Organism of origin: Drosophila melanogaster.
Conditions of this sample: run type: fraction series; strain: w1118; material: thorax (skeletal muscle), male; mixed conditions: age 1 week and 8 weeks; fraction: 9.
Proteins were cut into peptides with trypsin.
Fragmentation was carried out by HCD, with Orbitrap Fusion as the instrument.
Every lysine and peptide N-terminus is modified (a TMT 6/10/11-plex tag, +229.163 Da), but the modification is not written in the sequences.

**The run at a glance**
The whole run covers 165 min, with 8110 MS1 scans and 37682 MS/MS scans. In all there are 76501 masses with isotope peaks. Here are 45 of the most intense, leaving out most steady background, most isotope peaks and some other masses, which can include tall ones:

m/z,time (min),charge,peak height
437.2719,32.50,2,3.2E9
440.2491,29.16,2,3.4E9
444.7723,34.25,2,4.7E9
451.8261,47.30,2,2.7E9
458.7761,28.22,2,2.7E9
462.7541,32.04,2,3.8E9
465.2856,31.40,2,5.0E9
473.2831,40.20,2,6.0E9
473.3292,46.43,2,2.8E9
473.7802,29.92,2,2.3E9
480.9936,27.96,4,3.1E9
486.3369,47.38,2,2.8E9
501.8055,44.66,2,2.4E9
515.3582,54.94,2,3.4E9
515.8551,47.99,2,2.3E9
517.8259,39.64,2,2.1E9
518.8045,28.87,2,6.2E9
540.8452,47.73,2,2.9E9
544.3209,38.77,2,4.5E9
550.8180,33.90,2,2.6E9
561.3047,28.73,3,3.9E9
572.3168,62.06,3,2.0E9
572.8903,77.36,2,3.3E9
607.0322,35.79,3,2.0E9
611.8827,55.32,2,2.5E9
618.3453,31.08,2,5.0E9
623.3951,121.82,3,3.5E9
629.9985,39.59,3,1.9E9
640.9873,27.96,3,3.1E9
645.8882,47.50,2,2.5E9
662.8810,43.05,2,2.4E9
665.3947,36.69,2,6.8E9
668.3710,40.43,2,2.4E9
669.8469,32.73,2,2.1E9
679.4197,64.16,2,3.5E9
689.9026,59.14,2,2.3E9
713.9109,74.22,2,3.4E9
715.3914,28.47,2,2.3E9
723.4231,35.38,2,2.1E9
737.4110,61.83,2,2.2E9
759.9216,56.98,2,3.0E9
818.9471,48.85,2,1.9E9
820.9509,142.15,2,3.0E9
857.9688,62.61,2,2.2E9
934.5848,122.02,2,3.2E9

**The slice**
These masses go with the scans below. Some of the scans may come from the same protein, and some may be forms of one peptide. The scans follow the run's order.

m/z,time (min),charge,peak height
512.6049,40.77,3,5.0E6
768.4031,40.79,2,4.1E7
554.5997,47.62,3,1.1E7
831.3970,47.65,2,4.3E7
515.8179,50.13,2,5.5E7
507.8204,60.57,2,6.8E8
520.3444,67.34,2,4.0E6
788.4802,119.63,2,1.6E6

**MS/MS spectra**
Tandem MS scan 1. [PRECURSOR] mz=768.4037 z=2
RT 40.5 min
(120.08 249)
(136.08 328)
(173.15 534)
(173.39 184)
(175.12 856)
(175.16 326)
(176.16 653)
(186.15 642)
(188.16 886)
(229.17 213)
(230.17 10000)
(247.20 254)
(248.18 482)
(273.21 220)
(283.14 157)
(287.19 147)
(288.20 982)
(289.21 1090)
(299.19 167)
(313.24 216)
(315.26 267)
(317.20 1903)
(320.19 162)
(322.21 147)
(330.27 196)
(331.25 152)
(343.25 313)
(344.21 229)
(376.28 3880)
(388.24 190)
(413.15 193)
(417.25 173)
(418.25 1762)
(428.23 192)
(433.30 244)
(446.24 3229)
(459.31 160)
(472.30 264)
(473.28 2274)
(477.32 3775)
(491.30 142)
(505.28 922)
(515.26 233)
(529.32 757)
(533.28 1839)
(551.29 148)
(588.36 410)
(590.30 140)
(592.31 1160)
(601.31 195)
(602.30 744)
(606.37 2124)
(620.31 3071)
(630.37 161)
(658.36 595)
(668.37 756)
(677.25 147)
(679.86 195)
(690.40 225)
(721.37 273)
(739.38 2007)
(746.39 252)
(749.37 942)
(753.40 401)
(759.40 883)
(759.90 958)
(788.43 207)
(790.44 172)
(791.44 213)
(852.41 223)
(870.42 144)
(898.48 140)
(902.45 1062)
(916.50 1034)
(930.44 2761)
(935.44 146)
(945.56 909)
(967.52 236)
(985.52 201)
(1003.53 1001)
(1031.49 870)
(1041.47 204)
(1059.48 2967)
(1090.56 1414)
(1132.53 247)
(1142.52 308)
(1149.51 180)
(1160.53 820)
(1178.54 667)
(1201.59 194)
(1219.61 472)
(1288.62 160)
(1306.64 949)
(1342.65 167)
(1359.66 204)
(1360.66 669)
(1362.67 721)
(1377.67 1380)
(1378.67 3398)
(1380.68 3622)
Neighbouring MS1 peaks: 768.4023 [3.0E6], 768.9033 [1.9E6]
Labelled peaks: y1 +K at 376.28 | y2 +T at 477.32 | y3 +E at 606.37 | y5 +FY at 916.50 | y6 +S at 1003.53 | y7 +S at 1090.56 | y8 +E at 1219.61 | b1 +S at 317.20 | b2 +E at 446.24 | b3 +S at 533.28 | b4 +S at 620.31 | b6 +FY at 930.44 | b7 +E at 1059.48 | b8 +T at 1160.53 | y2-H2O at 459.31 | y3-H2O at 588.36 | y5-H2O at 898.48 | y6-H2O at 985.52 | y8-H2O at 1201.59 | b2-H2O at 428.23 | b3-H2O at 515.26 | b4-H2O at 602.30 | b5-H2O at 749.37 | b7-H2O at 1041.47 | b8-H2O at 1142.52 | a1 at 289.21 | a2 at 418.25 | a3 at 505.28 | a4 at 592.31 | a6 at 902.45 | a7 at 1031.49 | a8 at 1132.53 | prec-H2O²⁺ at 759.40 | imm F at 120.08 | imm Y at 136.08 | intact tag at 230.17 | prec-H2O²⁺ iso1 at 759.90
ID: SESSFYETK
ID confidence: 99%
Protein: Isoform B of Titin (sls, Q9I7U4-3) (or a close relative)

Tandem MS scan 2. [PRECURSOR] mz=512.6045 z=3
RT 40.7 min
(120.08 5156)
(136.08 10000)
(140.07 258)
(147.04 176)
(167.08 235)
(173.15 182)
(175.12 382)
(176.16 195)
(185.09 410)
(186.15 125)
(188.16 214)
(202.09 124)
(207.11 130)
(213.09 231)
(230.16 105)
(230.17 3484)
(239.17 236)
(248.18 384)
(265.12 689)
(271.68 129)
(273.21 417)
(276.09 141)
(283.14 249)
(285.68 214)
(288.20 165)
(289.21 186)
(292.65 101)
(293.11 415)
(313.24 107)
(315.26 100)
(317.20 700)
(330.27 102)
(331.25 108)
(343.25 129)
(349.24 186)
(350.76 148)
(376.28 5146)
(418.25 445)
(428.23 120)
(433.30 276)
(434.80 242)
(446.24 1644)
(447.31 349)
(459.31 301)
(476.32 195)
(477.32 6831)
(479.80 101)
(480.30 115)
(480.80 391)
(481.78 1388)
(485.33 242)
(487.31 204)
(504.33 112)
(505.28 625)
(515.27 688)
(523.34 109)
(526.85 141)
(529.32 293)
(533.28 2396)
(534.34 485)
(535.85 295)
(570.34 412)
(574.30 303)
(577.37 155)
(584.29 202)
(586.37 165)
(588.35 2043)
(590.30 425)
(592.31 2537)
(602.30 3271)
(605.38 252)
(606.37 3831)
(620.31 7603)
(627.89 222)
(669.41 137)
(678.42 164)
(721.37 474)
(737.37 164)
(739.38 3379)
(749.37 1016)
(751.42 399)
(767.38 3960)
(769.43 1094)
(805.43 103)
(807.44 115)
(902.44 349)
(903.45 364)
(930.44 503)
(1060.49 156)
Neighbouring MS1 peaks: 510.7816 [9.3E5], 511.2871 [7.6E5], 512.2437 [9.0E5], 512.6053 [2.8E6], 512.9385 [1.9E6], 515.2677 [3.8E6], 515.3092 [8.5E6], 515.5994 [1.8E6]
The same neutral mass as scan 1, at another charge and at about the same time. Recurring here: scan 1's b1, b2, b3, b4, b6, y1, y2 and y3.
Labelled peaks: y1 +K at 376.28 | y2 +T at 477.32 | y2²⁺ at 239.17 | y3 +E at 606.37 | y4 +Y at 769.43 | b1 +S at 317.20 | b2 +E at 446.24 | b3 +S at 533.28 | b4 +S at 620.31 | b5 +F at 767.38 | b6 +Y at 930.44 | y2-H2O at 459.31 | y2-H2O²⁺ at 230.16 | y3-H2O at 588.35 | y4-H2O at 751.42 | b2-H2O at 428.23 | b3-H2O at 515.27 | b4-H2O at 602.30 | b5-H2O at 749.37 | a1 at 289.21 | a2 at 418.25 | a3 at 505.28 | a4 at 592.31 | a5 at 739.38 | a6 at 902.44 | int YE-CO at 265.12 | int YE at 293.11 | imm F at 120.08 | imm Y at 136.08 | intact tag at 230.17 | a6 iso1 at 903.45
ID: SESSFYETK
ID confidence: 99%
Protein: Isoform B of Titin (sls, Q9I7U4-3) (or a close relative)

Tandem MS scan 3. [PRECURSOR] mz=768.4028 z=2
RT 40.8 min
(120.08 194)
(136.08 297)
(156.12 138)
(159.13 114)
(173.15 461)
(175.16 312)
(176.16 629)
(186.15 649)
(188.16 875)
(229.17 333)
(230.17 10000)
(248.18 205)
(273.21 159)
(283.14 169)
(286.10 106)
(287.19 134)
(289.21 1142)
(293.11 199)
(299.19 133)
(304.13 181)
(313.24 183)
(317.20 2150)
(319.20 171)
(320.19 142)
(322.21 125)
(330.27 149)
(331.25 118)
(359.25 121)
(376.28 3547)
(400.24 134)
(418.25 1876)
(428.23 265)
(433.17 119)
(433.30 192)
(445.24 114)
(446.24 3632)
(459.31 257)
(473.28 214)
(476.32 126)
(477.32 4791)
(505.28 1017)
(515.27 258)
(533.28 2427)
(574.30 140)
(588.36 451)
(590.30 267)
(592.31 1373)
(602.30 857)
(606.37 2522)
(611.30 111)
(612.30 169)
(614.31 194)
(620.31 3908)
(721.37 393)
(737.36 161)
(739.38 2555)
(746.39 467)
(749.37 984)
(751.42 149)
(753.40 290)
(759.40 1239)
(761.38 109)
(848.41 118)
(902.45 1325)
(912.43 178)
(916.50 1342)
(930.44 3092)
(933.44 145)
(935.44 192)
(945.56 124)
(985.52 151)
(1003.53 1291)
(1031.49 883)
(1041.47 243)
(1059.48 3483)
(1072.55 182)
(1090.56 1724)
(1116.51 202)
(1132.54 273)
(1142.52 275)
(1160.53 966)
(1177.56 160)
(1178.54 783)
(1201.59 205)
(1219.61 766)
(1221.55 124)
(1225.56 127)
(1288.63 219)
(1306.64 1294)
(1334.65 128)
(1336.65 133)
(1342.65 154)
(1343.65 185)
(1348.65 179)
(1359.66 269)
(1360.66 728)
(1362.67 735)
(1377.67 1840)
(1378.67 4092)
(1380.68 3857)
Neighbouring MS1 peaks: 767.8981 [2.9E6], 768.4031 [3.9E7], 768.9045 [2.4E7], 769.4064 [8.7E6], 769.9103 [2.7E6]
The same neutral mass as scan 2, in a different charge state and at about the same time. Recurring here: that scan's b1, b2, b3, b4, b6, y1, y2 and y3.
Labelled peaks: y1 +K at 376.28 | y2 +T at 477.32 | y3 +E at 606.37 | y5 +FY at 916.50 | y6 +S at 1003.53 | y7 +S at 1090.56 | y8 +E at 1219.61 | b1 +S at 317.20 | b2 +E at 446.24 | b3 +S at 533.28 | b4 +S at 620.31 | b6 +FY at 930.44 | b7 +E at 1059.48 | b8 +T at 1160.53 | y1-NH3 at 359.25 | y2-H2O at 459.31 | y3-H2O at 588.36 | y4-H2O at 751.42 | y6-H2O at 985.52 | y7-H2O at 1072.55 | y8-H2O at 1201.59 | b2-H2O at 428.23 | b3-H2O at 515.27 | b4-H2O at 602.30 | b5-H2O at 749.37 | b6-H2O at 912.43 | b7-H2O at 1041.47 | b8-H2O at 1142.52 | a1 at 289.21 | a2 at 418.25 | a3 at 505.28 | a4 at 592.31 | a6 at 902.45 | a7 at 1031.49 | a8 at 1132.54 | prec-H2O²⁺ at 759.40 | int YE at 293.11 | imm F at 120.08 | imm Y at 136.08 | intact tag at 230.17
ID: SESSFYETK
ID confidence: 99%
Protein: Isoform B of Titin (sls, Q9I7U4-3) (or a close relative)

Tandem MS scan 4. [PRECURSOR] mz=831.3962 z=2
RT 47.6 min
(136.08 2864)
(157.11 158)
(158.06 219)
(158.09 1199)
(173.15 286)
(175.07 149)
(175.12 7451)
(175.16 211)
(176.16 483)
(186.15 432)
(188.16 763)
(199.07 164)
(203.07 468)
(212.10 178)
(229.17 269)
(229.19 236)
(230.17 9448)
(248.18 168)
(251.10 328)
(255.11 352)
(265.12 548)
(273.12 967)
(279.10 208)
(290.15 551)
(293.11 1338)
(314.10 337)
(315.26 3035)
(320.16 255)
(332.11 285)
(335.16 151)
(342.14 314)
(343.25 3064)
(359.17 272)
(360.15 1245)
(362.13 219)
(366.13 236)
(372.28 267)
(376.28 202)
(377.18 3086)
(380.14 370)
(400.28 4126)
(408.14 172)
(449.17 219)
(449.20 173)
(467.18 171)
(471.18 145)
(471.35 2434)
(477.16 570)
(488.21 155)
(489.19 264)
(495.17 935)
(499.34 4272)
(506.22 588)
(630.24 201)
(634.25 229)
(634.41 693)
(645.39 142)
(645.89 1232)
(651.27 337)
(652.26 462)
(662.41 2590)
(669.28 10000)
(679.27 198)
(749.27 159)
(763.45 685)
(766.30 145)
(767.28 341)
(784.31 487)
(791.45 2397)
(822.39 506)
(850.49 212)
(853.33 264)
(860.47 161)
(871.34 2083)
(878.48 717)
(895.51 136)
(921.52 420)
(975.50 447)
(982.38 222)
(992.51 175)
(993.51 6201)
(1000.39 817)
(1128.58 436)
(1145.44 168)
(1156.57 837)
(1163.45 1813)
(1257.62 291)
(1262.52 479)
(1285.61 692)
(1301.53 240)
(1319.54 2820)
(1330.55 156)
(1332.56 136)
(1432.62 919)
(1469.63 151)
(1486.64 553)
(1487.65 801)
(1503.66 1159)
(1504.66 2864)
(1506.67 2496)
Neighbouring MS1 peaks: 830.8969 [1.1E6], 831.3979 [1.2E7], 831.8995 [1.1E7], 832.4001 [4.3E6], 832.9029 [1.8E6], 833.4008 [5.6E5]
Labelled peaks: y1 +R at 175.12 | y2 +D at 290.15 | y3 +S at 377.18 | y4 +E at 506.22 | y5 +Y at 669.28 | y6 +D at 784.31 | y7 +S at 871.34 | y8 +E at 1000.39 | y9 +Y at 1163.45 | y10 +V at 1262.52 | y11 +G at 1319.54 | b1 +L at 343.25 | b2 +G at 400.28 | b3 +V at 499.34 | b4 +Y at 662.41 | b5 +E at 791.45 | b6 +S at 878.48 | b7 +D at 993.51 | b8 +Y at 1156.57 | b9 +E at 1285.61 | y1-H2O at 157.11 | y1-NH3 at 158.09 | y2-NH3 at 273.12 | y3-H2O at 359.17 | y3-NH3 at 360.15 | y4-H2O at 488.21 | y4-NH3 at 489.19 | y5-H2O at 651.27 | y5-NH3 at 652.26 | y6-H2O at 766.30 | y6-NH3 at 767.28 | y7-H2O at 853.33 | y8-H2O at 982.38 | y9-H2O at 1145.44 | y11-H2O at 1301.53 | b6-H2O at 860.47 | b7-H2O at 975.50 | a1 at 315.26 | a2 at 372.28 | a3 at 471.35 | a4 at 634.41 | a5 at 763.45 | a6 at 850.49 | a8 at 1128.58 | a9 at 1257.62 | prec-H2O²⁺ at 822.39 | int SD-CO at 175.07 | int SD at 203.07 | int DY-CO at 251.10 | int YE-CO at 265.12 | int DY at 279.10 | int YE at 293.11 | int ESD-H2O at 314.10 | int GVY at 320.16 | int ESD at 332.11 | int YES-H2O at 362.13 | int SDY at 366.13 | int YES at 380.14 | int DYE at 408.14 | int GVYE at 449.20 | int YESD at 495.17 | imm Y at 136.08 | intact tag at 230.17
ID: LGVYESDYESDR
ID confidence: 99%
Protein: Isoform B of Titin (sls, Q9I7U4-3) (or a close relative)

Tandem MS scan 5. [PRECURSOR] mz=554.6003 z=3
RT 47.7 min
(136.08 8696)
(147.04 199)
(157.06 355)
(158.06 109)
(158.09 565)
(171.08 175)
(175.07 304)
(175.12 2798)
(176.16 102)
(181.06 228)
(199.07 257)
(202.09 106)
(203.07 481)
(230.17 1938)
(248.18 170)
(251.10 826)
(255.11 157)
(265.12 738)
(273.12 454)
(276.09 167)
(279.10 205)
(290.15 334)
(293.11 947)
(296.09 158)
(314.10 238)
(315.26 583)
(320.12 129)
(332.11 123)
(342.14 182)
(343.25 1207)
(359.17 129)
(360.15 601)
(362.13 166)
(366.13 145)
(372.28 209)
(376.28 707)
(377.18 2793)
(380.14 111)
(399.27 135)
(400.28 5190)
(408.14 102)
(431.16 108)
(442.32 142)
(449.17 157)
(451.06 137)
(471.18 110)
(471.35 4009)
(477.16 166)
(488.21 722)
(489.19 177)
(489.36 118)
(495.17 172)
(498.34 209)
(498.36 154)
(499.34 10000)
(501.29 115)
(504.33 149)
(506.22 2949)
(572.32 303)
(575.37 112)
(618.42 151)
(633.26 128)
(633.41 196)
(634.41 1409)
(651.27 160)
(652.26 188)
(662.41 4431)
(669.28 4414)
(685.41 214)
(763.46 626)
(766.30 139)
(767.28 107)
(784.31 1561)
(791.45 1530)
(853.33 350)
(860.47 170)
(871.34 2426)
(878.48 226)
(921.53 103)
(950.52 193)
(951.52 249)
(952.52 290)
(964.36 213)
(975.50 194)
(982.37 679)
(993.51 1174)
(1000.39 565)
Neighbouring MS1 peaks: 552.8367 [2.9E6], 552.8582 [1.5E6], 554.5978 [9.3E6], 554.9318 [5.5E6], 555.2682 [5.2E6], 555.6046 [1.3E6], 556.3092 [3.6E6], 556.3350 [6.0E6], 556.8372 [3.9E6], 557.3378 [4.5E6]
Same neutral mass as scan 4, at another charge and at about the same time. Shared peaks include scan 4's y1, y2, y3, y4, y5, y6, y7 and y8.
Labelled peaks: y1 +R at 175.12 | y2 +D at 290.15 | y3 +S at 377.18 | y4 +E at 506.22 | y5 +Y at 669.28 | y6 +D at 784.31 | y7 +S at 871.34 | y8 +E at 1000.39 | b1 +L at 343.25 | b2 +G at 400.28 | b3 +V at 499.34 | b4 +Y at 662.41 | b5 +E at 791.45 | b6 +S at 878.48 | b7 +D at 993.51 | y1-NH3 at 158.09 | y2-NH3 at 273.12 | y3-H2O at 359.17 | y3-NH3 at 360.15 | y4-H2O at 488.21 | y4-NH3 at 489.19 | y5-H2O at 651.27 | y5-NH3 at 652.26 | y6-H2O at 766.30 | y6-NH3 at 767.28 | y7-H2O at 853.33 | y8-H2O at 982.37 | b6-H2O at 860.47 | b7-H2O at 975.50 | a1 at 315.26 | a2 at 372.28 | a3 at 471.35 | a4 at 634.41 | a5 at 763.46 | int SD-CO at 175.07 | int SD at 203.07 | int DY-CO at 251.10 | int YE-CO at 265.12 | int DY at 279.10 | int YE at 293.11 | int ESD-H2O at 314.10 | int ESD at 332.11 | int YES-H2O at 362.13 | int SDY at 366.13 | int YES at 380.14 | int DYE at 408.14 | int YESD at 495.17 | imm Y at 136.08 | intact tag at 230.17
ID: LGVYESDYESDR
ID confidence: 99%
Protein: Isoform B of Titin (sls, Q9I7U4-3) (or a close relative)

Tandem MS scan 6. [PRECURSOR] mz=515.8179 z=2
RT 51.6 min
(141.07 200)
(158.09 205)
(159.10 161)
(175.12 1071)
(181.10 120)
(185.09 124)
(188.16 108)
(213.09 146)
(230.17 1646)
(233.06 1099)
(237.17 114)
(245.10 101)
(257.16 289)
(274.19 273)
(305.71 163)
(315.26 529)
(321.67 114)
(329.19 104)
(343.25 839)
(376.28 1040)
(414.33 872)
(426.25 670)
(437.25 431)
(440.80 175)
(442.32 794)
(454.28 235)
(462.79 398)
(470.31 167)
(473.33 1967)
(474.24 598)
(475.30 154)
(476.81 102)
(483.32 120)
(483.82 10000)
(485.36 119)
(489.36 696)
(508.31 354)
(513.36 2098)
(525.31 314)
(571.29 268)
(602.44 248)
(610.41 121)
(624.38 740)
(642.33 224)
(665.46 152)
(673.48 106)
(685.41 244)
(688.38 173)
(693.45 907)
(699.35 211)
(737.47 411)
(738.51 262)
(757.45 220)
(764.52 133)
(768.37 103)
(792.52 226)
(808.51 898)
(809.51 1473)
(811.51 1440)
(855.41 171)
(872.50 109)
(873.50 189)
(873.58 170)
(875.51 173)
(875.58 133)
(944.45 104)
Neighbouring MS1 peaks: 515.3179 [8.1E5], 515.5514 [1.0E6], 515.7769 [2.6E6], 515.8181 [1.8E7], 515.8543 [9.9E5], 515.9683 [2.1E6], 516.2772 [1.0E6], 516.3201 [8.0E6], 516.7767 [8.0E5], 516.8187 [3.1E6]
Labelled peaks: y1 +R at 175.12 | y2 +V at 274.19 | y6 at 688.38 | b1 +L at 343.25 | b2 +V at 442.32 | b3 +A at 513.36 | b4 +P at 610.41 | b5 +M[Oxidation] at 757.45 | y1-NH3 at 158.09 | y2-NH3 at 257.16 | y4-CH4SO at 454.28 | y5-CH4SO at 525.31 | y6-CH4SO at 624.38 | b5-CH4SO at 693.45 | b6-CH4SO at 792.52 | a1 at 315.26 | a2 at 414.33 | a3 at 485.36 | prec-CH4SO²⁺ at 483.82 | intact tag at 230.17
ID: LVAPM[Oxidation]VR
ID confidence: 99%
Protein: NADH-ubiquinone oxidoreductase 75 kDa subunit, mitochondrial (ND-75, Q94511)

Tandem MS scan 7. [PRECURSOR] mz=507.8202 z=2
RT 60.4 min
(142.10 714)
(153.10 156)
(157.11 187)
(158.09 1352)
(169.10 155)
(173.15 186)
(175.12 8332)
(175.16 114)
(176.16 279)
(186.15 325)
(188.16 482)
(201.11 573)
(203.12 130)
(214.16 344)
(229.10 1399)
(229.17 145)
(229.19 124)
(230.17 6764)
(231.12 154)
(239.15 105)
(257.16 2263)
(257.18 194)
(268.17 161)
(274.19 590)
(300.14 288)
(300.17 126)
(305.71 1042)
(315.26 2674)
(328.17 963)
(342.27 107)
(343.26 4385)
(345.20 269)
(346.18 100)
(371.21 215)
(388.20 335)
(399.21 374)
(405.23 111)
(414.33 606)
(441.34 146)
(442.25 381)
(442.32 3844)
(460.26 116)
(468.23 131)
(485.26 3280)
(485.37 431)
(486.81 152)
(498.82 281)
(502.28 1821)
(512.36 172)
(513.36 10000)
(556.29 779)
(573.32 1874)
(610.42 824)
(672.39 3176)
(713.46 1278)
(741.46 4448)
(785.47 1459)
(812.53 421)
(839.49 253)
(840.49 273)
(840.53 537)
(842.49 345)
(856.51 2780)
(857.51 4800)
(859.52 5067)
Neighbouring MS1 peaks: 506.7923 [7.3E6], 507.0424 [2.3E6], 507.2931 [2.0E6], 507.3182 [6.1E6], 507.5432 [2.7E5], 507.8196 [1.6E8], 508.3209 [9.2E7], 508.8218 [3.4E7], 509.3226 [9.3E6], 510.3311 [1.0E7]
Compared with scan 6, the neutral mass is about 16.00 Da lighter. Recurring here: scan 6's b1, b2, b3, b4, y1 and y2. Shifted by that mass: scan 6's b5 to 741.46, y6 to 672.39.
Labelled peaks: y1 +R at 175.12 | y2 +V at 274.19 | y3 +M at 405.23 | y4 +P at 502.28 | y5 +A at 573.32 | y6 +V at 672.39 | b1 +L at 343.26 | b2 +V at 442.32 | b3 +A at 513.36 | b4 +P at 610.42 | b5 +M at 741.46 | b6 +V at 840.53 | y1-H2O at 157.11 | y1-NH3 at 158.09 | y2-NH3 at 257.16 | y3-NH3 at 388.20 | y4-NH3 at 485.26 | y5-NH3 at 556.29 | a1 at 315.26 | a2 at 414.33 | a3 at 485.37 | a5 at 713.46 | a6 at 812.53 | prec-H2O²⁺ at 498.82 | int AP at 169.10 | int PM-CO at 201.11 | int MV-CO at 203.12 | int PM at 229.10 | int MV at 231.12 | int VAP at 268.17 | int APM at 300.14 | int PMV at 328.17 | int VAPM at 399.21 | intact tag at 230.17
ID: LVAPMVR
ID confidence: 99%
Protein: NADH-ubiquinone oxidoreductase 75 kDa subunit, mitochondrial (ND-75, Q94511)

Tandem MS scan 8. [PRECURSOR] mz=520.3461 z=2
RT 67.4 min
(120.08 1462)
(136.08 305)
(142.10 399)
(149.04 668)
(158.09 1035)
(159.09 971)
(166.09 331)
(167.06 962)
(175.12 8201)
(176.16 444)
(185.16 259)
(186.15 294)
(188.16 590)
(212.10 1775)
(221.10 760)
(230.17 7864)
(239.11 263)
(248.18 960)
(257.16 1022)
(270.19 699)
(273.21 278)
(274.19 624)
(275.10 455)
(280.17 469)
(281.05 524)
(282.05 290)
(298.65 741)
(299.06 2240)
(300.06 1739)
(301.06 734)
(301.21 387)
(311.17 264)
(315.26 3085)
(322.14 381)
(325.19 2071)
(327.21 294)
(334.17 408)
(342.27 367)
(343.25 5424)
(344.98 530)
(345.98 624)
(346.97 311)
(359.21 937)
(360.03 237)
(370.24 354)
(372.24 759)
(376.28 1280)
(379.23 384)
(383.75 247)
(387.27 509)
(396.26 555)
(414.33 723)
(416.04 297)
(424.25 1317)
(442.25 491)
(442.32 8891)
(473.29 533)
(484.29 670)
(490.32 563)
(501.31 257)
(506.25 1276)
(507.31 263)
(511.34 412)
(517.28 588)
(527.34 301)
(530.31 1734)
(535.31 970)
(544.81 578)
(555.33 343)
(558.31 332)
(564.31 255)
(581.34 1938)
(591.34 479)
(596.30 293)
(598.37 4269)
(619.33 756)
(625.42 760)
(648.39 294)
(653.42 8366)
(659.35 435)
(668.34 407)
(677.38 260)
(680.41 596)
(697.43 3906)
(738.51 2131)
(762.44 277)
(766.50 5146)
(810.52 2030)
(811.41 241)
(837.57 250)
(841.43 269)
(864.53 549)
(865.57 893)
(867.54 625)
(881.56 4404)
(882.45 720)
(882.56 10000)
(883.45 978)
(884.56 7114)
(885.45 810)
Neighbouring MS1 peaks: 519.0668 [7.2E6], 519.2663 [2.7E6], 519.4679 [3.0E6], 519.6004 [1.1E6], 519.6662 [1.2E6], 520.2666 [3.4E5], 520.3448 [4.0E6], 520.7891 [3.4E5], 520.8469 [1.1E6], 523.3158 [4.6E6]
Labelled peaks: y1 +R at 175.12 | y2 +V at 274.19 | y3 +L at 387.27 | y4 +N at 501.31 | y5 +P at 598.37 | y6 +V at 697.43 | b1 +I at 343.25 | b2 +V at 442.32 | b4 +PN at 653.42 | b5 +L at 766.50 | b6 +V at 865.57 | y1-NH3 at 158.09 | y2-NH3 at 257.16 | y3-NH3 at 370.24 | y4-NH3 at 484.29 | y5-NH3 at 581.34 | y6-NH3 at 680.41 | a1 at 315.26 | a2 at 414.33 | a4 at 625.42 | a5 at 738.51 | a6 at 837.57 | prec-H2O²⁺ at 511.34 | int PN at 212.10 | int VPN at 311.17 | int PNL at 325.19 | int VPNL at 424.25 | intact tag at 230.17
ID: IVPNLVR
ID confidence: 99%
Protein: AP-1 complex subunit gamma (AP-1gamma, Q7KVR8)

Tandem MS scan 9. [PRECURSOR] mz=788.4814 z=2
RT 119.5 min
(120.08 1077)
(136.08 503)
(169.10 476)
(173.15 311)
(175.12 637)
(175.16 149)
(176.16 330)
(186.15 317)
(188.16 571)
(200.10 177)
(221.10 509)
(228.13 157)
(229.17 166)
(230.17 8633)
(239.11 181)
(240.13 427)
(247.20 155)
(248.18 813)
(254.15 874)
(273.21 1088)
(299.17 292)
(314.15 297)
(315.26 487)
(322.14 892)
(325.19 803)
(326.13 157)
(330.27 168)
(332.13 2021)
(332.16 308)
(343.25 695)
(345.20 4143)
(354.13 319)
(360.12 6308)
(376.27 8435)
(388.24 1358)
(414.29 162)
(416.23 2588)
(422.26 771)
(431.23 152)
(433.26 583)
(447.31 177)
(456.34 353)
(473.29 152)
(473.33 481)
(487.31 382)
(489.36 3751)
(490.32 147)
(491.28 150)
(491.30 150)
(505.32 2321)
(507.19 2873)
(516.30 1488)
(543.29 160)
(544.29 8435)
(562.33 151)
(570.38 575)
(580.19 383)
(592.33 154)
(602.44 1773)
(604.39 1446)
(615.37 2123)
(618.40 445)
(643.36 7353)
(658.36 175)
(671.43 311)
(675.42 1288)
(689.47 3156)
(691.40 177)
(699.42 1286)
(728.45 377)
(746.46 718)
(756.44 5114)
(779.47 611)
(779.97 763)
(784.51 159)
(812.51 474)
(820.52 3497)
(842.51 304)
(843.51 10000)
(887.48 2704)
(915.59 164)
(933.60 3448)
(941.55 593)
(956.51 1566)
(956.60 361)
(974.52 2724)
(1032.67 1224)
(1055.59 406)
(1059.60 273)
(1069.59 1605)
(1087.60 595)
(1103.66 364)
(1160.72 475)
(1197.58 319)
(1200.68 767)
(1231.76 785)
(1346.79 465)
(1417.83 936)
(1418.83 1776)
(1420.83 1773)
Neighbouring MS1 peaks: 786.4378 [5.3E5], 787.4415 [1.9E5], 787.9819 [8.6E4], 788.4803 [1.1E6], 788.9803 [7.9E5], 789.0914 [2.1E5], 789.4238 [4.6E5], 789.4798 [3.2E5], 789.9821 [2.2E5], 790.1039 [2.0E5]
Labelled peaks: y1 +K at 376.27 | y2 +L at 489.36 | y3 +I at 602.44 | y4 +S at 689.47 | y5 +M at 820.52 | y6 +I at 933.60 | y7 +V at 1032.67 | y8 +Q at 1160.72 | y9 +A at 1231.76 | b1 +D at 345.20 | b2 +A at 416.23 | b3 +Q at 544.29 | b4 +V at 643.36 | b5 +I at 756.44 | b6 +M at 887.48 | b7 +S at 974.52 | b8 +I at 1087.60 | b9 +L at 1200.68 | y6-H2O at 915.59 | b7-H2O at 956.51 | b8-H2O at 1069.59 | a2 at 388.24 | a3 at 516.30 | a4 at 615.37 | a5 at 728.45 | a8 at 1059.60 | prec-H2O²⁺ at 779.47 | prec-NH3²⁺ at 779.97 | int AQ at 200.10 | int QV at 228.13 | int AQV at 299.17 | int IMS-H2O at 314.15 | int IMS at 332.16 | int VIMS at 431.23 | intact tag at 230.17
ID: DAQVIMSILK
ID confidence: 99%
Protein: Transcription initiation factor TFIID subunit 9 (Taf9, Q27272)

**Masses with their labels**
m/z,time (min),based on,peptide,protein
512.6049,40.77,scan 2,SESSFYETK,sls (or a close relative)
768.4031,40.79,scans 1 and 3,SESSFYETK,sls (or a close relative)
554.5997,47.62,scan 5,LGVYESDYESDR,sls (or a close relative)
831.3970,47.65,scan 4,LGVYESDYESDR,sls (or a close relative)
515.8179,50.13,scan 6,LVAPM[Oxidation]VR,ND-75
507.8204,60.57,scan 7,LVAPMVR,ND-75
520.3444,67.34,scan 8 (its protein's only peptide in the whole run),IVPNLVR,AP-1gamma (rests on one peptide)
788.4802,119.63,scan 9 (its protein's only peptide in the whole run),DAQVIMSILK,Taf9 (rests on one peptide)

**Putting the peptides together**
- Scans 1, 2, 3, 4 and 5: 2 peptides of Isoform B of Titin (sls, Q9I7U4-3). These scans cover residues 1639-1650 and 1695-1703 of its 17970 residues. Each could also come from a close relative.